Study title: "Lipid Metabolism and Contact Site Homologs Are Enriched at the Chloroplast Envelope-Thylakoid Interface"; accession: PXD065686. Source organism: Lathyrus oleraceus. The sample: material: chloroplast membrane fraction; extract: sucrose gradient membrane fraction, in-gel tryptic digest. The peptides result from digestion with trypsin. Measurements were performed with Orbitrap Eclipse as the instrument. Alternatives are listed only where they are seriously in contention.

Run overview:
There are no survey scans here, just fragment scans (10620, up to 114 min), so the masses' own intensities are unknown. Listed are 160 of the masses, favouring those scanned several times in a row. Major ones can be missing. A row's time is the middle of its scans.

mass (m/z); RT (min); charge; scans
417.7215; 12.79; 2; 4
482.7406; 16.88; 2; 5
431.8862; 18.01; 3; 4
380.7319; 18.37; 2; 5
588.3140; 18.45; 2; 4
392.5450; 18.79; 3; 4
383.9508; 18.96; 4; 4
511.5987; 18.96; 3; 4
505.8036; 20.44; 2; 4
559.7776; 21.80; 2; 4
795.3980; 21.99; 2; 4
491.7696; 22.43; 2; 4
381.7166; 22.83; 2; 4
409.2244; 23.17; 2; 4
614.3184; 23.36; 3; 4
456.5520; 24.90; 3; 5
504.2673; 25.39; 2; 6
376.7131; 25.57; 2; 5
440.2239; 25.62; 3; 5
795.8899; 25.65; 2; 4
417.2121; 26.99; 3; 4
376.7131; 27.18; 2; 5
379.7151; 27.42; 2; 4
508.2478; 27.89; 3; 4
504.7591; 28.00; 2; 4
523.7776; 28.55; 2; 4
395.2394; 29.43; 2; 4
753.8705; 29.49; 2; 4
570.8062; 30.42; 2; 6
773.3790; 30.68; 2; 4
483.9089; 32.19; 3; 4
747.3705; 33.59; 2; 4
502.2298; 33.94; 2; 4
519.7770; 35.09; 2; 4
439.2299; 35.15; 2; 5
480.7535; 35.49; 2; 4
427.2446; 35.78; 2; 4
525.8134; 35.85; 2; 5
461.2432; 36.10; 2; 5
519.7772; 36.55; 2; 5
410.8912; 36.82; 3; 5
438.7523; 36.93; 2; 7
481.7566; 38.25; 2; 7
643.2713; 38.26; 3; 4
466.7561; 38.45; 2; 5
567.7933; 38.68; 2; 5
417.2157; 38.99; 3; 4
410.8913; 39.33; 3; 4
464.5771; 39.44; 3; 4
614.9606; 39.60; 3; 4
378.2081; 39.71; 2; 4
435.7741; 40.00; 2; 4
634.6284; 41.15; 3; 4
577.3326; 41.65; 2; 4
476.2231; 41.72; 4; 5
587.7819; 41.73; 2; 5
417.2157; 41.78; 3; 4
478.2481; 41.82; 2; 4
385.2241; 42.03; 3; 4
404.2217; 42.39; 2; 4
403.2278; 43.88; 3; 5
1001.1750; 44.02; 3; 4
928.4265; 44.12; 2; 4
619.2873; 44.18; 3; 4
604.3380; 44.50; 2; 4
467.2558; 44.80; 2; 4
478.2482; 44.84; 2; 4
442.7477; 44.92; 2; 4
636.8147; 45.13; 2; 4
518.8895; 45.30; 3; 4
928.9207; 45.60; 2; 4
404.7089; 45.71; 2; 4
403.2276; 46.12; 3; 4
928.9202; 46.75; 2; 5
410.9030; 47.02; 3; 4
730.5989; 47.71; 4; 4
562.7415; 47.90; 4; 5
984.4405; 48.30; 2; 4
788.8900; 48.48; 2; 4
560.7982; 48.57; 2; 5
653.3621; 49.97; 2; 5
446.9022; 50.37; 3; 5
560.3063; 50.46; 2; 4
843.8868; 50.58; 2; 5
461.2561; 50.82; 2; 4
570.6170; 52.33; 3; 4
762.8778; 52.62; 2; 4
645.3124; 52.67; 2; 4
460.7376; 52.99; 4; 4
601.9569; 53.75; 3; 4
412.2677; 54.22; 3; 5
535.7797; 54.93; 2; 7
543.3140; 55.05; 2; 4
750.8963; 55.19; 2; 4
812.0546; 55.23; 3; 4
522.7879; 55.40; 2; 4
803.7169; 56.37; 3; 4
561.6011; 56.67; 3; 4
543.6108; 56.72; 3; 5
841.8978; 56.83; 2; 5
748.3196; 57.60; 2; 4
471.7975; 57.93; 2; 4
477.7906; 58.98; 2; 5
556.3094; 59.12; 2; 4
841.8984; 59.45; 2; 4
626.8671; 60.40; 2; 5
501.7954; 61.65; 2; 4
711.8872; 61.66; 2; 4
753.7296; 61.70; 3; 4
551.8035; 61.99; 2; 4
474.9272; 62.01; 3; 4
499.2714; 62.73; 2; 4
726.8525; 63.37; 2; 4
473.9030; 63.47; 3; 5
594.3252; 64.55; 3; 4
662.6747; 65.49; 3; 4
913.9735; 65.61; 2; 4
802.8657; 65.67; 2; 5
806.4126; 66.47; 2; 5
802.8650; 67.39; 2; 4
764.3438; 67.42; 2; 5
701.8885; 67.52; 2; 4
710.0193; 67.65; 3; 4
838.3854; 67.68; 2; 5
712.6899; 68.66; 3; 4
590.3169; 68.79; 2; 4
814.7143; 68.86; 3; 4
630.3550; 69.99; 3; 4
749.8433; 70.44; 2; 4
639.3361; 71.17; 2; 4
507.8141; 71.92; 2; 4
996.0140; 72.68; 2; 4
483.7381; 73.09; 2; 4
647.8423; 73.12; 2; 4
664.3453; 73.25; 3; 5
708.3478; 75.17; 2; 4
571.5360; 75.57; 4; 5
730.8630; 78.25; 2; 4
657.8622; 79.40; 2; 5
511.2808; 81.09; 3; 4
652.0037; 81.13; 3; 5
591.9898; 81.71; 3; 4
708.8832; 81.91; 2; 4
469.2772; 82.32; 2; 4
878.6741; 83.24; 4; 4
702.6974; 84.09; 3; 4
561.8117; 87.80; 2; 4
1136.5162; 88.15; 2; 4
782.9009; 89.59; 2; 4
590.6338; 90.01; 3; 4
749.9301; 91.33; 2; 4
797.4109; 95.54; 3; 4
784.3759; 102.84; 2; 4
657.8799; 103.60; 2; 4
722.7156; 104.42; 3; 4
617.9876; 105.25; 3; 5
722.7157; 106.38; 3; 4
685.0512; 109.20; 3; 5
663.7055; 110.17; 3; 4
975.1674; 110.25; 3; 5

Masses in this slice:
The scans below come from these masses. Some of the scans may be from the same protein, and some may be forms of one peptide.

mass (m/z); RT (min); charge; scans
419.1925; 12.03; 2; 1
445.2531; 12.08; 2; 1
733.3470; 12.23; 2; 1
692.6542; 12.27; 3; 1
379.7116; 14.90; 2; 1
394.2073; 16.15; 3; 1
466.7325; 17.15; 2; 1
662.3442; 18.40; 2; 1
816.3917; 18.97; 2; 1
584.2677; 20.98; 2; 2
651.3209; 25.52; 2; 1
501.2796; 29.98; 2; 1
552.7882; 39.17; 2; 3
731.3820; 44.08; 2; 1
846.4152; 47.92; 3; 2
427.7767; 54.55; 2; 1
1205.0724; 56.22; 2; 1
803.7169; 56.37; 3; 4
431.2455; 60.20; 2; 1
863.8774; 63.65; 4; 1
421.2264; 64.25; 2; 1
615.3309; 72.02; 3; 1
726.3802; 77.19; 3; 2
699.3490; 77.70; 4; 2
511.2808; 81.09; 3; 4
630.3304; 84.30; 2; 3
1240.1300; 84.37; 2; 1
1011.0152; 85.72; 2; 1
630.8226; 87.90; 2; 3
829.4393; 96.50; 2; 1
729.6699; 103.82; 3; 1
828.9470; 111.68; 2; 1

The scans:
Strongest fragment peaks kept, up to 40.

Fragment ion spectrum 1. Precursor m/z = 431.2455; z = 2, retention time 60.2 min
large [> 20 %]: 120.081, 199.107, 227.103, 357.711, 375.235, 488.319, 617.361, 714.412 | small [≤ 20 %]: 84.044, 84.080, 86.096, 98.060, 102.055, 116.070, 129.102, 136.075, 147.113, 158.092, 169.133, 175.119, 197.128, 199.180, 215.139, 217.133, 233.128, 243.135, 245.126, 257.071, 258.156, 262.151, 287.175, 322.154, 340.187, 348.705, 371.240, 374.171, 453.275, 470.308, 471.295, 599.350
Candidates, best first:
* FPQ[Deamidated]LLSR | moderate, 75%
Ions assigned: 357.711 (y6++), 617.361 (y5), 120.081 (F immonium), 488.319 (y4), 714.412 (y6), 227.103 (internal PQ[Deamidated]), 375.235 (y3), 199.107 (internal PQ[Deamidated]-CO), 86.096 (L/I immonium), 175.119 (y1), 217.133 (a2), 245.126 (b2), 599.350 (y5-H2O), 262.151 (y2), 340.187 (internal PQ[Deamidated]L), 348.705 (y6-H2O++), 374.171 (b3), 158.092 (y1-NH3), 215.139 (internal Q[Deamidated]L-CO), 243.135 (internal Q[Deamidated]L), 471.295 (y4-NH3), 470.308 (y4-H2O)

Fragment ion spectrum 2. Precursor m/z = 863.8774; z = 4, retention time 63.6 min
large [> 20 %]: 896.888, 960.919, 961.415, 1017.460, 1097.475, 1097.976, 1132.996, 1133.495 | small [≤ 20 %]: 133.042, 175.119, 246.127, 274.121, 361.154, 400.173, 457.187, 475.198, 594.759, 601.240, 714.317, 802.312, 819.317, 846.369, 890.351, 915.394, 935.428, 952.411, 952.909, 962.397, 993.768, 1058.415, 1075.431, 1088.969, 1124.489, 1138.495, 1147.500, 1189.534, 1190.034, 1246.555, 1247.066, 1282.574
Candidates, best first:
* C[Carbamidomethyl]LSNPSC[Carbamidomethyl]AANIAC[Carbamidomethyl]LQTC[Carbamidomethyl]NNRPDETEC[Carbamidomethyl]QIR | very high, 99%
From: Violaxanthin de-epoxidase (KIW84_030223, A0A9D4XP18)
Ions assigned: 1133.495 (y18++ 13C), 1097.976 (y17++ 13C), 961.415 (y15++ 13C), 1132.996 (y18++), 1097.475 (y17++), 960.919 (y15++), 896.888 (y14++), 1017.460 (y16++), 1075.431 (b10), 246.127 (a2), 846.369 (y13++), 1247.066 (y20++ 13C), 952.909 (y15-NH3++ 13C), 1190.034 (y19++ 13C), 274.121 (b2), 935.428 (y7), 1246.555 (y20++), 952.411 (y15-NH3++), 890.351 (b8), 1124.489 (y18-NH3++), 1088.969 (y17-NH3++), 601.240 (internal PSC[Carbamidomethyl]AAN), 475.198 (b4), 1189.534 (y19++), 361.154 (b3), 133.042 (a1), 1147.500 (y9), 819.317 (b7), 1058.415 (b10-NH3), 457.187 (b4-H2O), 175.119 (y1)

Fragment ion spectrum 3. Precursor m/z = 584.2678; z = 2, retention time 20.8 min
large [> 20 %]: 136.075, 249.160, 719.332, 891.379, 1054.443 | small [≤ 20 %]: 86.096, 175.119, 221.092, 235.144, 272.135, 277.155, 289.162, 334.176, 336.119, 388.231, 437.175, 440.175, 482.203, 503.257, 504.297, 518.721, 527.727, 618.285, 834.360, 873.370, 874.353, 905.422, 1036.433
Candidates, best first:
* IYGDTDDVNR | very high, 99%
From: Magnesium-protoporphyrin IX methyltransferase C-terminal domain-containing protein (KIW84_071032, A0A9D4VH96)
Ions assigned: 891.379 (y8), 249.160 (a2), 136.075 (Y immonium), 1054.443 (y9), 719.332 (y6), 503.257 (y4), 86.096 (L/I immonium), 834.360 (y7), 388.231 (y3), 277.155 (b2), 618.285 (y5), 873.370 (y8-H2O), 175.119 (y1), 527.727 (y9++), 336.119 (internal YGD), 289.162 (y2), 874.353 (y8-NH3), 221.092 (internal YG), 334.176 (b3), 272.135 (y2-NH3), 518.721 (y9-H2O++), 1036.433 (y9-H2O)

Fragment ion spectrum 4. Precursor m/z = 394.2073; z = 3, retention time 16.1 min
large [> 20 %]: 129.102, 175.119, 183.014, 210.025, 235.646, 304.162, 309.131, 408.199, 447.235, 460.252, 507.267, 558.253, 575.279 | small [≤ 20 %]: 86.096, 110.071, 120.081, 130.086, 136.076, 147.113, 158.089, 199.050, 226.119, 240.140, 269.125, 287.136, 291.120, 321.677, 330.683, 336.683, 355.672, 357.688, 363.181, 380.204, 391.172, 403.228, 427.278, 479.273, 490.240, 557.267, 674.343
Candidates, best first:
* NGHVVVN[Deamidated]GVER | very high, 99%
From: signal peptidase I (KIW84_070406, A0A9D4ZUE7)
Ions assigned: 575.279 (y5), 460.252 (y4), 175.119 (y1), 408.199 (b4), 309.131 (b3), 507.267 (b5), 304.162 (y2), 558.253 (y5-NH3), 110.071 (H immonium), 391.172 (b4-NH3), 674.343 (y6), 479.273 (a5), 380.204 (a4), 403.228 (y3), 291.120 (b3-H2O), 557.267 (y5-H2O), 287.136 (y2-NH3), 490.240 (b5-NH3)

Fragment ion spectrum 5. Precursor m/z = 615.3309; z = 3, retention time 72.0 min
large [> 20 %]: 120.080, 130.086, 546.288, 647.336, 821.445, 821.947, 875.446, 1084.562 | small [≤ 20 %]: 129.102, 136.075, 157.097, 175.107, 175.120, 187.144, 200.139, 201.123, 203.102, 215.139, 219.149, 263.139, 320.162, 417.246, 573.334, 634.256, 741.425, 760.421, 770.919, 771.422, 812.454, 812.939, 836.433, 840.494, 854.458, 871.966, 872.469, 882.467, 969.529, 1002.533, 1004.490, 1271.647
Candidates, best first:
* TTTLRPAVEDLTELER | very high, 99%
From: monodehydroascorbate reductase (NADH) (KIW84_035069, A0A9D5B5F5)
Ions assigned: 821.947 (y14++ 13C), 821.445 (y14++), 647.336 (y5), 546.288 (y4), 1084.562 (b10), 875.446 (y7), 417.246 (y3), 872.469 (y15++ 13C), 175.107 (a2), 771.422 (b14++ 13C), 760.421 (y6), 1004.490 (y8), 203.102 (b2), 770.919 (b14++), 871.966 (y15++), 741.425 (b7), 175.120 (y1), 1271.647 (y11), 840.494 (b8), 969.529 (b9), 187.144 (internal TL-CO), 215.139 (internal TL), 573.334 (b5)

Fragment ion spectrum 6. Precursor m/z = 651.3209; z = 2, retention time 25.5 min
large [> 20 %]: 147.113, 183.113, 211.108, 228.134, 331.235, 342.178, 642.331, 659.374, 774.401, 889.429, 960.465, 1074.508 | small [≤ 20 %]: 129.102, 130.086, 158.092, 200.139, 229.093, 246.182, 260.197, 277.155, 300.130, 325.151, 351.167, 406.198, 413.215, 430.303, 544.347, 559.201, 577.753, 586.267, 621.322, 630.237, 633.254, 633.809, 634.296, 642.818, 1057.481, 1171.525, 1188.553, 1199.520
Candidates, best first:
* LNNADDDNVAIK | very high, 99%
From: Uncharacterized protein (KIW84_022707, A0A9D4YF02)
Ions assigned: 889.429 (y8), 1074.508 (y10), 960.465 (y9), 228.134 (b2), 774.401 (y7), 331.235 (y3), 147.113 (y1), 211.108 (b2-NH3), 659.374 (y6), 342.178 (b3), 325.151 (b3-NH3), 544.347 (y5), 260.197 (y2), 1057.481 (y10-NH3), 229.093 (internal NN), 130.086 (y1-NH3), 200.139 (a2), 1171.525 (y11-NH3), 129.102 (y1-H2O), 1188.553 (y11), 300.130 (internal NNA), 430.303 (y4), 413.215 (b4), 586.267 (y11-NH3++)

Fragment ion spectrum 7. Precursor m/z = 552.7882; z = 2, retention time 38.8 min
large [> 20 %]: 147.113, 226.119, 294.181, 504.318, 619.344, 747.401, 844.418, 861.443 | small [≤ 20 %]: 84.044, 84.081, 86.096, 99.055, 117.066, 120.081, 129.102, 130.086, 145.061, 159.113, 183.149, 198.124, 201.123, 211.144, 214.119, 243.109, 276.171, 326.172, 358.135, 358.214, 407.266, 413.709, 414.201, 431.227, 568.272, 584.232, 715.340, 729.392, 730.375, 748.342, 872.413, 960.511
Candidates, best first: none found

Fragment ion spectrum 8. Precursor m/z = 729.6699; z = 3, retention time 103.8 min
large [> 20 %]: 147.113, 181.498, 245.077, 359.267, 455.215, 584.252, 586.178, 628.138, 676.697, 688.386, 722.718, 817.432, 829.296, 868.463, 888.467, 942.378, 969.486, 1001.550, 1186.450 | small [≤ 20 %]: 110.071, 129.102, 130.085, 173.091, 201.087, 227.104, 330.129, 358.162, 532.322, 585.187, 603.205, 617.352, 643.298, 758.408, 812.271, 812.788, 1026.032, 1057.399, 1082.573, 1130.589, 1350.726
Candidates, best first: no peptide assigned

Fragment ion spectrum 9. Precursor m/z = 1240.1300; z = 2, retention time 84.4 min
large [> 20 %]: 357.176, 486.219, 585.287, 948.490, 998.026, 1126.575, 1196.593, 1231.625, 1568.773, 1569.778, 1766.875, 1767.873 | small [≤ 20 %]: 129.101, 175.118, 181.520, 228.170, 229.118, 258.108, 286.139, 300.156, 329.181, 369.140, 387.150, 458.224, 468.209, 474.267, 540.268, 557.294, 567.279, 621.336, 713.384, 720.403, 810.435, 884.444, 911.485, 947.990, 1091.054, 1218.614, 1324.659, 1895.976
Candidates, best first:
* VEAGEVKPTPFQPYSEVFGIER | very high, 99%
From: Chlorophyll a-b binding protein, chloroplastic (KIW84_053733, A0A9D5AGK9)
Ions assigned: 486.219 (b5), 1766.875 (y15), 1569.778 (y13 13C), 1196.593 (y10), 1568.773 (y13), 585.287 (b6), 357.176 (b4), 1231.625 (precursor-NH3++), 947.990 (y16++), 258.108 (internal EAG), 468.209 (b5-H2O), 557.294 (a6), 911.485 (b9), 229.118 (b2), 387.150 (internal EAGE), 458.224 (a5), 175.118 (y1), 228.170 (internal VK), 286.139 (internal GEV), 720.403 (y6), 474.267 (y4), 713.384 (b7), 329.181 (a4), 300.156 (b3), 1324.659 (y11), 621.336 (y5), 567.279 (b6-H2O), 810.435 (b8)

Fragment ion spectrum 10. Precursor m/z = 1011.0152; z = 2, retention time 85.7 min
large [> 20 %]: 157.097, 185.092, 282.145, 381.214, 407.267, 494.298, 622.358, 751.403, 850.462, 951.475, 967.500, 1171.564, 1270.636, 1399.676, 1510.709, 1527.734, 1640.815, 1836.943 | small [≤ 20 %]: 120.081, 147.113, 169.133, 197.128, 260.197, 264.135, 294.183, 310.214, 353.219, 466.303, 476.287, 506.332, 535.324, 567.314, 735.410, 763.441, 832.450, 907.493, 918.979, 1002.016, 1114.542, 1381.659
Candidates, best first:
* SPPVLQEVGYTDNDVFIK | very high, 99%
From: signal peptidase I (KIW84_070406, A0A9D4ZUE7)
Ions assigned: 1171.564 (y10), 967.500 (y17++), 1270.636 (y11), 157.097 (a2), 1399.676 (y12), 381.214 (b4), 1527.734 (y13), 850.462 (b8), 494.298 (b5), 407.267 (y3), 1640.815 (y14), 751.403 (b7), 282.145 (b3), 951.475 (y8), 1510.709 (y13-NH3), 185.092 (b2), 622.358 (b6), 1836.943 (y16), 353.219 (a4), 1114.542 (y9), 735.410 (y6), 918.979 (y16++), 506.332 (y4), 466.303 (a5), 1381.659 (y12-H2O), 169.133 (internal PV-CO), 907.493 (b9), 264.135 (b3-H2O), 476.287 (b5-H2O), 147.113 (y1), 1002.016 (precursor-H2O++), 197.128 (internal PV), 567.314 (internal PVLQE), 832.450 (b8-H2O), 294.183 (internal PPV), 260.197 (y2), 535.324 (internal PPVLQ), 120.081 (F immonium), 310.214 (internal PVL)

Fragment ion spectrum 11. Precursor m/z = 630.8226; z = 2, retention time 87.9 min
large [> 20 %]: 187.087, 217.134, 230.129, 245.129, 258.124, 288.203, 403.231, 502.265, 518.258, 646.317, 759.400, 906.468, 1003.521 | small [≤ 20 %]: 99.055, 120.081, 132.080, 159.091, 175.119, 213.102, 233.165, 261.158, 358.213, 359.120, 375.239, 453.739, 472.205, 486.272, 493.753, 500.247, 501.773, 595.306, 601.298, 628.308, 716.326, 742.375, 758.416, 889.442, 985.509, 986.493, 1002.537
Candidates, best first:
* AWPFLQN[Deamidated]DLR | very high, 99%
From: 16 kDa subunit of oxygen evolving system of photosystem II (psbQ, Q7Y1T5)
Ions assigned: 1003.521 (y8), 502.265 (y8++), 288.203 (y2), 759.400 (y6), 906.468 (y7), 217.134 (internal PF-CO), 646.317 (y5), 245.129 (internal PF), 258.124 (b2), 230.129 (a2), 518.258 (y4), 403.231 (y3), 716.326 (internal PFLQN[Deamidated]D), 358.213 (internal PFL), 486.272 (internal PFLQ), 175.119 (y1), 120.081 (F immonium), 628.308 (y5-H2O), 159.091 (W immonium), 233.165 (internal FL-CO), 472.205 (internal LQN[Deamidated]D), 986.493 (y8-NH3), 601.298 (internal PFLQN[Deamidated]), 493.753 (y8-NH3++), 261.158 (internal FL), 985.509 (y8-H2O), 500.247 (y4-H2O), 595.306 (y9++), 359.120 (internal QN[Deamidated]D), 453.739 (y7++), 889.442 (y7-NH3), 742.375 (y6-NH3)

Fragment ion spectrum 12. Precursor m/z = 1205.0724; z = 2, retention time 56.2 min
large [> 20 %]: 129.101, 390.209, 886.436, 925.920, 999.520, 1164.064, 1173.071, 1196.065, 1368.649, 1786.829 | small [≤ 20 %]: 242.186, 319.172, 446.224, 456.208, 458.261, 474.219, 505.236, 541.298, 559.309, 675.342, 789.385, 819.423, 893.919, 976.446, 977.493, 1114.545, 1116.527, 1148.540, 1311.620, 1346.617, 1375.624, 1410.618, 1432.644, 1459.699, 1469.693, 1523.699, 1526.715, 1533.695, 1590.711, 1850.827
Candidates, best first:
* IKTDTPYGTGGGM[Oxidation]DLPNGLDASGR | very high, 99%
From: Photosystem II 10 kDa polypeptide, chloroplastic (KIW84_010153, A0A9D5BDU1)
Ions assigned: 886.436 (y9), 1173.071 (precursor-CH4SO++), 999.520 (y10), 390.209 (y4), 925.920 (y19++), 1786.829 (y19-CH4SO), 1368.649 (y15-CH4SO), 1196.065 (precursor-H2O++), 1526.715 (y17-CH4SO), 505.236 (y5), 893.919 (y19-CH4SO++), 1432.644 (y15), 1850.827 (y19), 1590.711 (y17), 559.309 (b5), 675.342 (y7), 458.261 (b4), 1114.545 (y11), 1346.617 (b14-CH4SO), 242.186 (b2), 1410.618 (b14), 541.298 (b5-H2O), 977.493 (b9), 1469.693 (y16-CH4SO), 1533.695 (y16), 1311.620 (y14-CH4SO), 446.224 (internal KTDT), 1523.699 (b15), 976.446 (y20++), 1459.699 (b15-CH4SO), 819.423 (b7), 789.385 (y8), 319.172 (y3), 1375.624 (y14)

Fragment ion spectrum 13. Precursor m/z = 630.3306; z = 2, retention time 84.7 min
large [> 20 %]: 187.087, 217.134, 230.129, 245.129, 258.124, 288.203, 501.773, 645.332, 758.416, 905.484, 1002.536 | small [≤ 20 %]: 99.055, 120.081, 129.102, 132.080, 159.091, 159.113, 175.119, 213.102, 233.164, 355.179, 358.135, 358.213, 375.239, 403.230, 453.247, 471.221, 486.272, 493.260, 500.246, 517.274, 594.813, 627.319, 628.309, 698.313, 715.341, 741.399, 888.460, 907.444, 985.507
Against scan 11, this peptide measures about 0.98 Da lighter. The peaks in common include scan 11's b2, y1, y2 and y3. Shifted by that mass, divided by the ion's charge: scan 11's y4 to 517.274, y5 to 645.332, y6 to 758.416, y7 to 905.484, y7++ to 453.247.
Candidates, best first:
* AWPFLQNDLR | very high, 99%
From: 16 kDa subunit of oxygen evolving system of photosystem II (psbQ, Q7Y1T5)
Ions assigned: 1002.536 (y8), 501.773 (y8++), 758.416 (y6), 905.484 (y7), 288.203 (y2), 217.134 (internal PF-CO), 645.332 (y5), 245.129 (internal PF), 230.129 (a2), 258.124 (b2), 715.341 (internal PFLQND), 517.274 (y4), 358.213 (internal PFL), 175.119 (y1), 985.507 (y8-NH3), 486.272 (internal PFLQ), 628.309 (y5-NH3), 120.081 (F immonium), 471.221 (internal LQND), 627.319 (y5-H2O), 159.091 (W immonium), 888.460 (y7-NH3), 403.230 (y3), 493.260 (y8-NH3++), 453.247 (y7++), 594.813 (y9++), 500.246 (y4-NH3), 355.179 (b3), 358.135 (internal QND)

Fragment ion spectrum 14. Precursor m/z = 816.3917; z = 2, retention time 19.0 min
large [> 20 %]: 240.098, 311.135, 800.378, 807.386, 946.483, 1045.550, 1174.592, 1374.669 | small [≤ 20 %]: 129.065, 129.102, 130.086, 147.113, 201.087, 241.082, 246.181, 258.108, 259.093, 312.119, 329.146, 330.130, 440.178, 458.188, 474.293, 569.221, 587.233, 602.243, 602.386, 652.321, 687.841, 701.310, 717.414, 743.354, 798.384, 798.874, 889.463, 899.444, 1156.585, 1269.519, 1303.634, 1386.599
Candidates, best first:
* EQAEEVGGDDKEVVK | very high, 99%
From: Magnesium-protoporphyrin IX methyltransferase C-terminal domain-containing protein (KIW84_071032, A0A9D4VH96)
Ions assigned: 946.483 (y9), 807.386 (precursor-H2O++), 1045.550 (y10), 240.098 (b2-H2O), 311.135 (b3-H2O), 1174.592 (y11), 1374.669 (y13), 258.108 (b2), 687.841 (y13++), 440.178 (b4-H2O), 1303.634 (y12), 330.130 (internal AEE), 201.087 (internal AE), 889.463 (y8), 246.181 (y2), 147.113 (y1), 569.221 (b5-H2O), 602.386 (y5), 329.146 (b3), 717.414 (y6), 587.233 (b5), 259.093 (internal EE), 241.082 (b2-NH3), 743.354 (y14-NH3++), 458.188 (b4), 1156.585 (y11-H2O), 129.102 (y1-H2O), 652.321 (y12++), 474.293 (y4), 1386.599 (b13), 312.119 (b3-NH3), 130.086 (y1-NH3), 1269.519 (b12-H2O)

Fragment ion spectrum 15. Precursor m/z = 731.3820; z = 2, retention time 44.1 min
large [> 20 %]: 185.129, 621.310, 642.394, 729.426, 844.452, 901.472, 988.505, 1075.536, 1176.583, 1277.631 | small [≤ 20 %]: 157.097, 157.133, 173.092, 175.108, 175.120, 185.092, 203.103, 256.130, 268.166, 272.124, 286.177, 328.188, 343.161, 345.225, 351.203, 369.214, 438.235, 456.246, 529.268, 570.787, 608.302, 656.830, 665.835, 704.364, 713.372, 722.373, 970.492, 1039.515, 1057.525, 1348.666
Candidates, best first:
* IATTSSGDSPSLGIR | very high, 99%
From: Magnesium transporter (KIW84_057140, A0A9D4X523)
Ions assigned: 1075.536 (y11), 988.505 (y10), 729.426 (y7), 901.472 (y9), 1176.583 (y12), 642.394 (y6), 185.129 (b2), 1277.631 (y13), 844.452 (y8), 157.133 (a2), 369.214 (b4-H2O), 286.177 (b3), 722.373 (precursor-H2O++), 185.092 (internal SP), 345.225 (y3), 1057.525 (y11-H2O), 203.103 (internal TT), 665.835 (y14-H2O++), 268.166 (b3-H2O), 272.124 (internal SPS), 1348.666 (y14), 175.108 (internal TT-CO), 175.120 (y1), 456.246 (b5-H2O), 173.092 (internal AT), 529.268 (y11-H2O++), 970.492 (y10-H2O), 157.097 (internal SP-CO)

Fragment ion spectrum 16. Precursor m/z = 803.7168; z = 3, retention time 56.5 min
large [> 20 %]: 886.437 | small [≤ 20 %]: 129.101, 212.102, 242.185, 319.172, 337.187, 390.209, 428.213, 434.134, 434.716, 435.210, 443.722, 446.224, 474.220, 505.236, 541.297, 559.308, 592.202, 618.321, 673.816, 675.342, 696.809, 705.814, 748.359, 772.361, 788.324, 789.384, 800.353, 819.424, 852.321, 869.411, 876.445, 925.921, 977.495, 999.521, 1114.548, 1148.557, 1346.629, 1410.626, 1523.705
Same neutral mass as scan 12, at another charge and at about the same time. Shared peaks include that scan's y4, y5, y7, y8, y9, y10, y11 and y19++.
Candidates, best first:
* IKTDTPYGTGGGM[Oxidation]DLPNGLDASGR | very high, 99%
From: Photosystem II 10 kDa polypeptide, chloroplastic (KIW84_010153, A0A9D5BDU1)
Ions assigned: 886.437 (y9), 443.722 (y9++), 675.342 (y7), 789.384 (y8), 505.236 (y5), 390.209 (y4), 705.814 (b14++), 869.411 (y9-NH3), 1410.626 (b14), 559.308 (b5), 1523.705 (b15), 1114.548 (y11), 999.521 (y10), 977.495 (b9), 696.809 (b14-H2O++), 819.424 (b7), 435.210 (y9-NH3++), 242.185 (b2), 618.321 (y6), 446.224 (internal KTDT), 212.102 (internal PN), 1346.629 (b14-CH4SO), 1148.557 (b12), 925.921 (y19++), 319.172 (y3), 876.445 (b8), 434.716 (y9-H2O++), 541.297 (b5-H2O), 772.361 (y8-NH3)

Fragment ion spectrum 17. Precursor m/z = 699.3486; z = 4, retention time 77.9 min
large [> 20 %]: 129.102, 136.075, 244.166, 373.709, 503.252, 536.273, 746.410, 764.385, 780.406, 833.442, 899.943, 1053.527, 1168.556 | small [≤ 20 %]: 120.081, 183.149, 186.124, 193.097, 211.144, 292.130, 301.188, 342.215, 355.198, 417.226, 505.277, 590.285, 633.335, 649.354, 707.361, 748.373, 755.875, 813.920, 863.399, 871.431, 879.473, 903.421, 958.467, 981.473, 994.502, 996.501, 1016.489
Candidates, best first:
* GKGVYQFVDKYGANVDGYSPIYEPK | very high, 99%
From: Photosystem II 10 kDa polypeptide, chloroplastic (KIW84_010153, A0A9D5BDU1)
Ions assigned: 746.410 (y6), 136.075 (Y immonium), 833.442 (y7), 764.385 (b14++), 244.166 (y2), 373.709 (y6++), 536.273 (y4), 129.102 (y1-H2O), 503.252 (internal PIYE), 1053.527 (y9), 899.943 (b17++), 1168.556 (y10), 780.406 (b7), 649.354 (y5), 183.149 (internal PI-CO), 633.335 (b6), 355.198 (y3-H2O), 186.124 (b2), 120.081 (F immonium), 879.473 (b8), 994.502 (b9), 417.226 (y7++), 813.920 (b15++), 292.130 (internal YQ), 996.501 (y8), 505.277 (b5), 871.431 (b16++), 211.144 (internal PI), 342.215 (b4), 981.473 (b18++), 707.361 (b13++), 755.875 (b14-NH3++), 958.467 (y17++)

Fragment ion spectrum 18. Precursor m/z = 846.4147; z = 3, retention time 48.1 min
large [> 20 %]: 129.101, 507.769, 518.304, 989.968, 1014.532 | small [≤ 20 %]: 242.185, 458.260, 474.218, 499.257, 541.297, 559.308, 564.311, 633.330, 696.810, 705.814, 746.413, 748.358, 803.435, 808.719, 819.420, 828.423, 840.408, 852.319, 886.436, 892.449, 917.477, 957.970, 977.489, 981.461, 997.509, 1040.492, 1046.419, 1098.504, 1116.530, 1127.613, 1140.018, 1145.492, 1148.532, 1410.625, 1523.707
Relative to scan 12, the neutral mass is about 128.09 Da heavier. Shared peaks include scan 12's b2, b4, b5, b7, b9, b14 and b15. Moved by the same mass: that scan's y4 to 518.304 (y5 here), y5 to 633.330 (y6 here), y7 to 803.435 (y8 here), y8 to 917.477 (y9 here), y9 to 1014.532 (y10 here).
Candidates, best first:
* IKTDTPYGTGGGM[Oxidation]DLPNGLDASGRK | very high, 99%
From: Photosystem II 10 kDa polypeptide, chloroplastic (KIW84_010153, A0A9D5BDU1)
Ions assigned: 1014.532 (y10), 129.101 (y1-H2O), 507.769 (y10++), 989.968 (y20++), 518.304 (y5), 1148.532 (y23++), 803.435 (y8), 633.330 (y6), 705.814 (b14++), 1410.625 (b14), 997.509 (y10-NH3), 917.477 (y9), 242.185 (b2), 957.970 (y20-CH4SO++), 559.308 (b5), 1116.530 (y23-CH4SO++), 1127.613 (y11), 1040.492 (y21++), 564.311 (y11++), 1523.707 (b15), 819.420 (b7), 840.408 (precursor-H2O+++), 696.810 (b14-H2O++), 1140.018 (y23-NH3++), 808.719 (y24+++), 499.257 (y10-NH3++), 746.413 (y7), 458.260 (b4), 977.489 (b9), 981.461 (y20-NH3++), 541.297 (b5-H2O)

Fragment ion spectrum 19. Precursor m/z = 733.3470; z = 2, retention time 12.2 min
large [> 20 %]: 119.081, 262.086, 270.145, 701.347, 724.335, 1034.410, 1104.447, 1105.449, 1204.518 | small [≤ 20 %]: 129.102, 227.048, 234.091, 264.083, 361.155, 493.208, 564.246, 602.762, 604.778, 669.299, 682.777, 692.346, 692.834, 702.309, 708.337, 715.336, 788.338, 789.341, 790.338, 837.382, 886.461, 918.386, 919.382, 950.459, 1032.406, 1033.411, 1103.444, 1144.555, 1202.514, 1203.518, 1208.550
Candidates, best first:
* KEEELEKEM[Oxidation]ER | high, 90%
From: ADP,ATP carrier protein (KIW84_077087, A0A9D4W1I7)
Ions assigned: 701.347 (precursor-CH4SO++), 724.335 (precursor-H2O++), 669.299 (y10++), 837.382 (y6), 604.778 (y9++), 886.461 (b7), 1208.550 (y9), 1144.555 (y9-CH4SO), 950.459 (y7), 708.337 (y5)
Likely co-fragmented peptide: TC[Carbamidomethyl]VADESHAGC[Carbamidomethyl]EK [z=2] - 262.086 (b2), 361.155 (b3), 493.208 (y4), 564.246 (y5), 788.338 (y7), 1032.406 (y9), 1103.444 (y10), 1202.514 (y11)

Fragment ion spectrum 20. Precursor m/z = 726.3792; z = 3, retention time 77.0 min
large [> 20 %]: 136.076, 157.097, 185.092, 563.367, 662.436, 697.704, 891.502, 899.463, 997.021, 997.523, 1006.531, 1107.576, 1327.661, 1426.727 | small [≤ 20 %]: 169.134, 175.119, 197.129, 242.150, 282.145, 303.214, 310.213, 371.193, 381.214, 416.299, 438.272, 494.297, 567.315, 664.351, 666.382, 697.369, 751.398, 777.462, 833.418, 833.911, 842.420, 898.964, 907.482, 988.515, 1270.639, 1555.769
Compared with scan 10, the neutral mass is about 156.10 Da heavier. Shared peaks include that scan's b2, b3, b4, b5, b7 and b9. Shifted by that mass: that scan's y1 to 303.214 (y2 here), y2 to 416.299 (y3 here), y3 to 563.367 (y4 here), y4 to 662.436 (y5 here), y6 to 891.502 (y7 here).
Candidates, best first:
* SPPVLQEVGYTDNDVFIKR | very high, 99%
From: signal peptidase I (KIW84_070406, A0A9D4ZUE7)
Ions assigned: 997.523 (y17++ 13C), 157.097 (a2), 997.021 (y17++), 1327.661 (y11), 1107.576 (y9), 563.367 (y4), 697.704 (y18+++ 13C), 899.463 (y15++ 13C), 1006.531 (y8), 185.092 (b2), 136.076 (Y immonium), 1426.727 (y12), 891.502 (y7), 662.436 (y5), 898.964 (y15++), 169.134 (internal PV-CO), 567.315 (internal PVLQE), 833.911 (y14-NH3++), 697.369 (y18+++), 175.119 (y1), 282.145 (b3), 197.129 (internal PV), 1270.639 (y10), 988.515 (y8-H2O), 666.382 (internal PVLQEV), 381.214 (b4), 1555.769 (y13), 371.193 (internal LQE), 777.462 (y6), 751.398 (b7), 907.482 (b9), 303.214 (y2), 310.213 (internal PVL), 494.297 (b5), 242.150 (internal LQ), 842.420 (y14++), 438.272 (internal PVLQ), 833.418 (y14-H2O++), 416.299 (y3)

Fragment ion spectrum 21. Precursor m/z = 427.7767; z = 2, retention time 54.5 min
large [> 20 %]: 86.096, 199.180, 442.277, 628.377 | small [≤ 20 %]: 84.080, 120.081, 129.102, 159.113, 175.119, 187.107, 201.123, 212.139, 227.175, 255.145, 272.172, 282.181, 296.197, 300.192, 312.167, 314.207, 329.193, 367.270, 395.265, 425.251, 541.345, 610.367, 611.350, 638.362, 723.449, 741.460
Candidates, best first:
* LLSVLGPR | very high, 99%
From: ADP,ATP carrier protein (KIW84_077087, A0A9D4W1I7)
Ions assigned: 628.377 (y6), 86.096 (L/I immonium), 199.180 (a2), 442.277 (y4), 741.460 (y7), 329.193 (y3), 541.345 (y5), 227.175 (b2), 312.167 (y3-NH3), 296.197 (b3-H2O), 255.145 (y2-NH3), 425.251 (y4-NH3), 159.113 (internal SV-CO), 175.119 (y1), 314.207 (b3), 723.449 (y7-H2O), 272.172 (y2), 282.181 (internal LSV-H2O), 395.265 (b4-H2O), 187.107 (internal SV), 611.350 (y6-NH3), 610.367 (y6-H2O), 300.192 (internal LSV), 201.123 (internal LS)

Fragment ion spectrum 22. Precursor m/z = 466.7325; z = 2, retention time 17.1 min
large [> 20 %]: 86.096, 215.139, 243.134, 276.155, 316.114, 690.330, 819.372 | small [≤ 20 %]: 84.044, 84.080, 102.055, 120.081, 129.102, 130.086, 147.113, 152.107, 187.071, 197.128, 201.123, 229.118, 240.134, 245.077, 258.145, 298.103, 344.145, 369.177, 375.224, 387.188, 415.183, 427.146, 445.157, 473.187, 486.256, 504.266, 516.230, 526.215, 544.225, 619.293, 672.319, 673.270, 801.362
Candidates, best first:
* LEADEVEK | very high, 99%
From: Violaxanthin de-epoxidase (KIW84_030223, A0A9D4XP18)
Ions assigned: 690.330 (y6), 215.139 (a2), 86.096 (L/I immonium), 819.372 (y7), 243.134 (b2), 276.155 (y2), 316.114 (internal EAD), 504.266 (y4), 258.145 (y2-H2O), 375.224 (y3), 619.293 (y5), 801.362 (y7-H2O), 147.113 (y1), 415.183 (internal ADEV), 102.055 (E immonium), 445.157 (internal EADE), 129.102 (y1-H2O), 245.077 (internal DE), 187.071 (internal AD), 84.044 (E-H2O immonium), 84.080 (K-NH3 immonium), 344.145 (internal DEV), 486.256 (y4-H2O), 130.086 (y1-NH3), 298.103 (internal EAD-H2O), 229.118 (internal EV), 672.319 (y6-H2O), 473.187 (internal DEVE), 201.123 (internal EV-CO)

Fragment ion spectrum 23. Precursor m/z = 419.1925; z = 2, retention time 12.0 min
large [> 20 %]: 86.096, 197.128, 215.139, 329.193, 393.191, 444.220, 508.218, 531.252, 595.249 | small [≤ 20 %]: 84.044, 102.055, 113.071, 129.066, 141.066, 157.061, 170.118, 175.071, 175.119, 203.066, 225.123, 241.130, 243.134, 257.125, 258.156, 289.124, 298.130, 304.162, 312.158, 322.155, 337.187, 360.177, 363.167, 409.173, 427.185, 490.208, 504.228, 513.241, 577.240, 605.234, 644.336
Candidates, best first:
* ELSDAM[Oxidation]R | very high, 99%
From: L-ascorbate peroxidase (KIW84_052616, A0A9D4WQH1)
Ions assigned: 531.252 (y5-CH4SO), 215.139 (a2), 595.249 (y5), 329.193 (y3-CH4SO), 393.191 (y3), 444.220 (y4-CH4SO), 508.218 (y4), 86.096 (L/I immonium), 175.119 (y1), 84.044 (E-H2O immonium), 225.123 (b2-H2O), 203.066 (internal SD), 322.155 (y2), 258.156 (y2-CH4SO), 312.158 (b3-H2O), 175.071 (internal SD-CO), 102.055 (a1), 577.240 (y5-H2O), 644.336 (y6-CH4SO), 427.185 (b4-H2O), 298.130 (y5++), 490.208 (y4-H2O), 243.134 (b2), 289.124 (y5-H2O++)

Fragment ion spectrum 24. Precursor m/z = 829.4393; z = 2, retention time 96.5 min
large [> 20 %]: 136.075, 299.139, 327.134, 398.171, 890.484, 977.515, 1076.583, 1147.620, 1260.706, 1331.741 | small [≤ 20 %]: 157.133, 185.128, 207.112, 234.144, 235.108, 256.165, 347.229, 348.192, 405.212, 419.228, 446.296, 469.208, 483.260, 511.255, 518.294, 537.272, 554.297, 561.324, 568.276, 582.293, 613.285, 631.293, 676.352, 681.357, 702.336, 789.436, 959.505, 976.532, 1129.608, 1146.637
Candidates, best first:
* YYAIAVSTLN[Deamidated]DVLSK | very high, 99%
From: 16 kDa subunit of oxygen evolving system of photosystem II (psbQ, Q7Y1T5)
Ions assigned: 1147.620 (y11), 398.171 (b3), 977.515 (y9), 299.139 (a2), 327.134 (b2), 1076.583 (y10), 136.075 (Y immonium), 1260.706 (y12), 1331.741 (y13), 890.484 (y8), 676.352 (y6), 789.436 (y7), 347.229 (y3), 483.260 (a4), 419.228 (internal YAIA), 561.324 (y5), 256.165 (internal AIA), 446.296 (y4), 234.144 (y2), 582.293 (b5), 157.133 (internal AI-CO), 511.255 (b4), 348.192 (internal YAI), 554.297 (a5), 235.108 (internal YA), 959.505 (y9-H2O), 1129.608 (y11-H2O), 185.128 (internal AI), 681.357 (b6), 207.112 (internal YA-CO)

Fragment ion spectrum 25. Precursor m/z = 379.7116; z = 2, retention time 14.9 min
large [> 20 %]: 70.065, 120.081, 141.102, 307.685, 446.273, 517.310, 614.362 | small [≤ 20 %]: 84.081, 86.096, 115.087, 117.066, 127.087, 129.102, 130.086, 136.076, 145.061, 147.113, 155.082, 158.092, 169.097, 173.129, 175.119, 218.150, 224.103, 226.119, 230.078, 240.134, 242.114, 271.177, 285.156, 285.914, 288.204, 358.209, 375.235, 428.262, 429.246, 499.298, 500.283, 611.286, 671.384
Candidates, best first:
* SGPAASLR | very high, 99%
From: DUF7880 domain-containing protein (KIW84_051205, A0A9D4WKL1)
Ions assigned: 517.310 (y5), 446.273 (y4), 70.065 (P immonium), 307.685 (y6++), 614.362 (y6), 141.102 (internal PA-CO), 375.235 (y3), 175.119 (y1), 127.087 (internal GP-CO), 169.097 (internal PA), 117.066 (a2), 145.061 (b2), 242.114 (b3), 155.082 (internal GP), 271.177 (y2-NH3), 86.096 (L/I immonium), 358.209 (y3-NH3), 240.134 (internal PAA), 226.119 (internal GPA), 288.204 (y2), 158.092 (y1-NH3), 671.384 (y7), 429.246 (y4-NH3), 428.262 (y4-H2O), 499.298 (y5-H2O), 500.283 (y5-NH3), 224.103 (b3-H2O)

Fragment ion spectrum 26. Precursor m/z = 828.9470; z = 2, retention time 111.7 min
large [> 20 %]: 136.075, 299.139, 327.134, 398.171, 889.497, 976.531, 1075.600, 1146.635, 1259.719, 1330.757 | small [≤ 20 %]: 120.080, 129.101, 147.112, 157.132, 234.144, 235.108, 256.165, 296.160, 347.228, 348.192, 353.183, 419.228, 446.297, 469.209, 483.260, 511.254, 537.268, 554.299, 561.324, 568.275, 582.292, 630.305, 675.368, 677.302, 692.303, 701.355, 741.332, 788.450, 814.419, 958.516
Relative to scan 24, this peptide measures about 0.98 Da lighter. Shared peaks include scan 24's b2, b3, b4, b5, y2, y3, y4 and y5. Shifted by that mass: scan 24's y6 to 675.368, y7 to 788.450, y8 to 889.497, y9 to 976.531, y10 to 1075.600.
Candidates, best first:
* YYAIAVSTLNDVLSK | very high, 99%
From: 16 kDa subunit of oxygen evolving system of photosystem II (psbQ, Q7Y1T5)
Ions assigned: 1146.635 (y11), 398.171 (b3), 976.531 (y9), 299.139 (a2), 327.134 (b2), 1075.600 (y10), 136.075 (Y immonium), 1330.757 (y13), 889.497 (y8), 1259.719 (y12), 788.450 (y7), 675.368 (y6), 419.228 (internal YAIA), 483.260 (a4), 347.228 (y3), 234.144 (y2), 348.192 (internal YAI), 446.297 (y4), 511.254 (b4), 256.165 (internal AIA), 582.292 (b5), 561.324 (y5), 554.299 (a5), 129.101 (y1-H2O), 958.516 (y9-H2O), 235.108 (internal YA), 147.112 (y1)

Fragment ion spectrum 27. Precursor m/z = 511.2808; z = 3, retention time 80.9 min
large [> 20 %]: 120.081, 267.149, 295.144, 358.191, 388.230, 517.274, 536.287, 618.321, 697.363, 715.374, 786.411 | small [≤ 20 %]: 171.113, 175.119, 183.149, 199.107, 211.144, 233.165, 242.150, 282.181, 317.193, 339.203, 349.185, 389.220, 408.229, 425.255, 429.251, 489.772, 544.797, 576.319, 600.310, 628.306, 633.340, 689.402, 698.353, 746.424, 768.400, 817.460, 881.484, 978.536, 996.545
Candidates, best first:
* FFIQPLAPTEAAAR | very high, 99%
From: 16 kDa subunit of oxygen evolving system of photosystem II (psbQ, Q7Y1T5)
Ions assigned: 715.374 (y7), 618.321 (y6), 358.191 (y7++), 267.149 (a2), 517.274 (y5), 295.144 (b2), 120.081 (F immonium), 786.411 (y8), 536.287 (b4), 697.363 (y7-H2O), 388.230 (y4), 183.149 (internal PL-CO), 633.340 (b5), 282.181 (internal PLA), 242.150 (internal IQ), 768.400 (y8-H2O), 408.229 (b3), 211.144 (internal PL), 175.119 (y1), 978.536 (y10-H2O), 996.545 (y10), 171.113 (internal PT-CO), 317.193 (y3), 817.460 (b7), 489.772 (y10-H2O++), 746.424 (b6), 389.220 (internal FIQ), 199.107 (internal PT), 349.185 (y7-H2O++), 881.484 (y9-H2O), 600.310 (y6-H2O), 698.353 (y7-NH3), 339.203 (internal IQP)

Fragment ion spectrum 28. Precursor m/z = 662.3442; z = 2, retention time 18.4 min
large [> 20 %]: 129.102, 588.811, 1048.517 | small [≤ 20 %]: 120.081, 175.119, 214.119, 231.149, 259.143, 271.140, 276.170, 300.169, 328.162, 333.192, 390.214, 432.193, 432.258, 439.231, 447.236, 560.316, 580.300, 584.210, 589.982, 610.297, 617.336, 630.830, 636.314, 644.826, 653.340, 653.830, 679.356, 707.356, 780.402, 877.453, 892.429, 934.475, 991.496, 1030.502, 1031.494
Candidates, best first:
* FKGGGPYGQGVTR | very high, 99%
From: Thylakoid lumenal 15 kDa protein 1, chloroplastic (KIW84_053625, A0A9D4WT81)
Ions assigned: 1048.517 (b11), 588.811 (y12++), 877.453 (y8), 276.170 (b2), 991.496 (y10), 934.475 (y9), 617.336 (y6), 120.081 (F immonium), 175.119 (y1), 432.258 (y4), 653.340 (precursor-H2O++), 653.830 (precursor-NH3++), 780.402 (y7), 259.143 (b2-NH3), 439.231 (y8++), 560.316 (y5), 333.192 (b3), 1031.494 (b11-NH3), 447.236 (b5), 1030.502 (b11-H2O), 580.300 (y12-NH3++), 300.169 (y6-H2O++), 892.429 (b9), 707.356 (b7), 390.214 (b4), 679.356 (a7)

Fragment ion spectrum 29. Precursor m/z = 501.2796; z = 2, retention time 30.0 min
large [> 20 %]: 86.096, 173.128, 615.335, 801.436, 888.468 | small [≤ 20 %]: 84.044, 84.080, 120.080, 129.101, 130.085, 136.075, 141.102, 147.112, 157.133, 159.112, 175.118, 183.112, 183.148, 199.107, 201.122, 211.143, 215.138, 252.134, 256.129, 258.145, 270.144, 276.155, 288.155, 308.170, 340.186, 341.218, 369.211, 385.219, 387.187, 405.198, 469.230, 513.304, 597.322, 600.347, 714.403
Candidates, best first:
* ISSVPIEEK | very high, 99%
From: Uncharacterized protein (KIW84_056900, A0A9D4WZJ3)
Ions assigned: 615.335 (y5), 86.096 (L/I immonium), 888.468 (y8), 801.436 (y7), 173.128 (a2), 270.144 (b3-H2O), 201.122 (b2), 288.155 (b3), 340.186 (internal PIE), 129.101 (y1-H2O), 469.230 (internal PIEE), 405.198 (y3), 387.187 (y3-H2O), 308.170 (y5++), 84.080 (K-NH3 immonium), 714.403 (y6), 183.148 (internal PI-CO), 147.112 (y1), 276.155 (y2), 597.322 (y5-H2O), 211.143 (internal PI), 84.044 (E-H2O immonium), 183.112 (b2-H2O), 258.145 (y2-H2O), 130.085 (y1-NH3), 369.211 (b4-H2O)

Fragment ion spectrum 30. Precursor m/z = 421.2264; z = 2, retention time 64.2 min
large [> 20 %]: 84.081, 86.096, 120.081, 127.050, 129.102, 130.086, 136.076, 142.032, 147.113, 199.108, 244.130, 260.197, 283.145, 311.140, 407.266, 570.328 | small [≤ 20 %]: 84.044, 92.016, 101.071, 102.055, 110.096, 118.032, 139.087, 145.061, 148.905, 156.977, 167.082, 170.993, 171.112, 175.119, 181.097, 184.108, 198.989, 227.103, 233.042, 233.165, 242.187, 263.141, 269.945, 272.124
Candidates, best first:
* DGVYFLK | high, 95%
From: Anaphase-promoting complex subunit 2 (KIW84_073500, A0A9D4VRF3)
Ions assigned: 244.130 (a3), 570.328 (y4), 260.197 (y2), 283.145 (internal YF-CO), 311.140 (internal YF), 147.113 (y1), 129.102 (y1-H2O), 120.081 (F immonium), 407.266 (y3), 84.081 (K-NH3 immonium), 136.076 (Y immonium), 86.096 (L/I immonium), 130.086 (y1-NH3), 272.124 (b3), 145.061 (a2), 242.187 (y2-H2O), 263.141 (internal VY)

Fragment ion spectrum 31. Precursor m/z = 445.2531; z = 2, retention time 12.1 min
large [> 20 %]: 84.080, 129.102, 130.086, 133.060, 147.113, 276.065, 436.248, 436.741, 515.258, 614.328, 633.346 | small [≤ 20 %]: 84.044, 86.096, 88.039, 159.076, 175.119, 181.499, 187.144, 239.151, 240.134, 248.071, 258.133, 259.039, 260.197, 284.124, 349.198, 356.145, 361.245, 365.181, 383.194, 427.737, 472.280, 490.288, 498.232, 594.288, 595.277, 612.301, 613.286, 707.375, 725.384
Candidates, best first:
* KVGDETLK | very high, 98%
From: NB-ARC domain-containing protein (KIW84_072796, A0A9D4ZY04)
Ions assigned: 436.248 (precursor-H2O++), 129.102 (y1-H2O), 436.741 (precursor-NH3++), 147.113 (y1), 84.080 (K-NH3 immonium), 130.086 (y1-NH3), 86.096 (L/I immonium), 84.044 (E-H2O immonium), 361.245 (y3), 490.288 (y4), 725.384 (b7-H2O), 260.197 (y2), 383.194 (b4-NH3), 613.286 (b6-NH3), 88.039 (D immonium), 612.301 (b6-H2O), 472.280 (y4-H2O)

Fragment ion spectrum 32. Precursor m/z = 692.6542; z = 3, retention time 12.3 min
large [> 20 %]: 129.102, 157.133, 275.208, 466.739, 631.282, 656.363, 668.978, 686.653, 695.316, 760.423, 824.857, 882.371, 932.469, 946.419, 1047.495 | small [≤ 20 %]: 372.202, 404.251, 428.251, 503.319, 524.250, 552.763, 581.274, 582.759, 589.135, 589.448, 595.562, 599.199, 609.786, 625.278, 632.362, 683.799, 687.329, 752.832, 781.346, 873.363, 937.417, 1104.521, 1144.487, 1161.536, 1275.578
Candidates, best first:
* ALKDSGDGGGGGGDGDQEVEKK | very high, 99%
From: signal peptidase I (KIW84_070406, A0A9D4ZUE7)
Ions assigned: 882.371 (y19++), 631.282 (y20+++), 946.419 (y20++), 129.102 (y1-H2O), 824.857 (y18++), 695.316 (y15++), 932.469 (y8), 157.133 (a2), 275.208 (y2), 466.739 (y8++), 760.423 (y6), 686.653 (precursor-H2O+++), 1047.495 (y9), 668.978 (y21+++), 581.274 (y11++), 503.319 (y4), 873.363 (y19-H2O++), 609.786 (y12++), 404.251 (y3), 1161.536 (y11), 1104.521 (y10), 781.346 (y17++), 632.362 (y5), 524.250 (y9++), 687.329 (b7), 428.251 (b4), 1144.487 (b14), 552.763 (y10++), 372.202 (y6-NH3++), 937.417 (y20-H2O++), 752.832 (y16++), 1275.578 (y13)

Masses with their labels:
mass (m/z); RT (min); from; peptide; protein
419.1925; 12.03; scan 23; ELSDAM[Oxidation]R; L-ascorbate peroxidase (A0A9D4WQH1)
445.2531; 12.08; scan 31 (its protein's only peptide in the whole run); KVGDETLK; NB-ARC domain-containing protein (A0A9D4ZY04) (rests on one peptide)
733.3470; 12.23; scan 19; KEEELEKEM[Oxidation]ER; ADP,ATP carrier protein (A0A9D4W1I7)
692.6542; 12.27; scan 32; ALKDSGDGGGGGGDGDQEVEKK; signal peptidase I (A0A9D4ZUE7)
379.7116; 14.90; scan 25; SGPAASLR; DUF7880 domain-containing protein (A0A9D4WKL1)
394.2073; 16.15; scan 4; NGHVVVN[Deamidated]GVER; signal peptidase I (A0A9D4ZUE7)
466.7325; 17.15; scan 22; LEADEVEK; Violaxanthin de-epoxidase (A0A9D4XP18)
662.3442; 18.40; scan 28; FKGGGPYGQGVTR; Thylakoid lumenal 15 kDa protein 1, chloroplastic (A0A9D4WT81)
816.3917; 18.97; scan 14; EQAEEVGGDDKEVVK; Magnesium-protoporphyrin IX methyltransferase C-terminal domain-containing protein (A0A9D4VH96)
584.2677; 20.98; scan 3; IYGDTDDVNR; Magnesium-protoporphyrin IX methyltransferase C-terminal domain-containing protein (A0A9D4VH96)
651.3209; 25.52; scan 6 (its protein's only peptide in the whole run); LNNADDDNVAIK; Uncharacterized protein (A0A9D4YF02) (rests on one peptide)
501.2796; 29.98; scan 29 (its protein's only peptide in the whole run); ISSVPIEEK; Uncharacterized protein (A0A9D4WZJ3) (rests on one peptide)
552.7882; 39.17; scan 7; unassigned; -
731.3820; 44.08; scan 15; IATTSSGDSPSLGIR; Magnesium transporter (A0A9D4X523)
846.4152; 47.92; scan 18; IKTDTPYGTGGGM[Oxidation]DLPNGLDASGRK; Photosystem II 10 kDa polypeptide, chloroplastic (A0A9D5BDU1)
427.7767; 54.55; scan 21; LLSVLGPR; ADP,ATP carrier protein (A0A9D4W1I7)
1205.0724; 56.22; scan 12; IKTDTPYGTGGGM[Oxidation]DLPNGLDASGR; Photosystem II 10 kDa polypeptide, chloroplastic (A0A9D5BDU1)
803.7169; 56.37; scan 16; IKTDTPYGTGGGM[Oxidation]DLPNGLDASGR; Photosystem II 10 kDa polypeptide, chloroplastic (A0A9D5BDU1)
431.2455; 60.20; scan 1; FPQ[Deamidated]LLSR (uncertain); -
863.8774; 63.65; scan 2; C[Carbamidomethyl]LSNPSC[Carbamidomethyl]AANIAC[Carbamidomethyl]LQTC[Carbamidomethyl]NNRPDETEC[Carbamidomethyl]QIR; Violaxanthin de-epoxidase (A0A9D4XP18)
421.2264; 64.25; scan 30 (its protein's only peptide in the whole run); DGVYFLK; Anaphase-promoting complex subunit 2 (A0A9D4VRF3) (rests on one peptide)
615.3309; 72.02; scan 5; TTTLRPAVEDLTELER; monodehydroascorbate reductase (NADH) (A0A9D5B5F5)
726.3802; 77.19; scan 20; SPPVLQEVGYTDNDVFIKR; signal peptidase I (A0A9D4ZUE7)
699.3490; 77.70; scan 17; GKGVYQFVDKYGANVDGYSPIYEPK; Photosystem II 10 kDa polypeptide, chloroplastic (A0A9D5BDU1)
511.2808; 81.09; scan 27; FFIQPLAPTEAAAR; psbQ
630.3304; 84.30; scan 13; AWPFLQNDLR; psbQ
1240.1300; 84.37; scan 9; VEAGEVKPTPFQPYSEVFGIER; Chlorophyll a-b binding protein, chloroplastic (A0A9D5AGK9)
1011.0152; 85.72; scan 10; SPPVLQEVGYTDNDVFIK; signal peptidase I (A0A9D4ZUE7)
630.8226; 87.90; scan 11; AWPFLQN[Deamidated]DLR; psbQ
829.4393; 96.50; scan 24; YYAIAVSTLN[Deamidated]DVLSK; psbQ
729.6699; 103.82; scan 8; unassigned; -
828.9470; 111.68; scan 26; YYAIAVSTLNDVLSK; psbQ

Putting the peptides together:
- Scans 2 and 22: 2 peptides of Violaxanthin de-epoxidase (KIW84_030223, A0A9D4XP18). These scans cover residues 144-172 and 448-455 of its 467 residues.
- Scans 3 and 14: 2 peptides of Magnesium-protoporphyrin IX methyltransferase C-terminal domain-containing protein (KIW84_071032, A0A9D4VH96). These scans cover residues 87-101 and 115-124 of its 319 residues.
- Scans 4, 10, 20 and 32: 4 peptides of signal peptidase I (KIW84_070406, A0A9D4ZUE7). These scans cover residues 83-104, 182-200 and 213-223 of its 310 residues.
- Scans 11, 13, 24, 26 and 27: 3 peptides of 16 kDa subunit of oxygen evolving system of photosystem II (psbQ, Q7Y1T5). These scans cover residues 123-136, 155-164 and 218-232 of its 234 residues.
- Scans 12, 16, 17 and 18: 3 peptides of Photosystem II 10 kDa polypeptide, chloroplastic (KIW84_010153, A0A9D5BDU1). These scans cover residues 43-67 and 70-94 of its 210 residues.
- Scans 19 and 21: 2 peptides of ADP,ATP carrier protein (KIW84_077087, A0A9D4W1I7). These scans cover residues 212-219 and 573-583 of its 619 residues.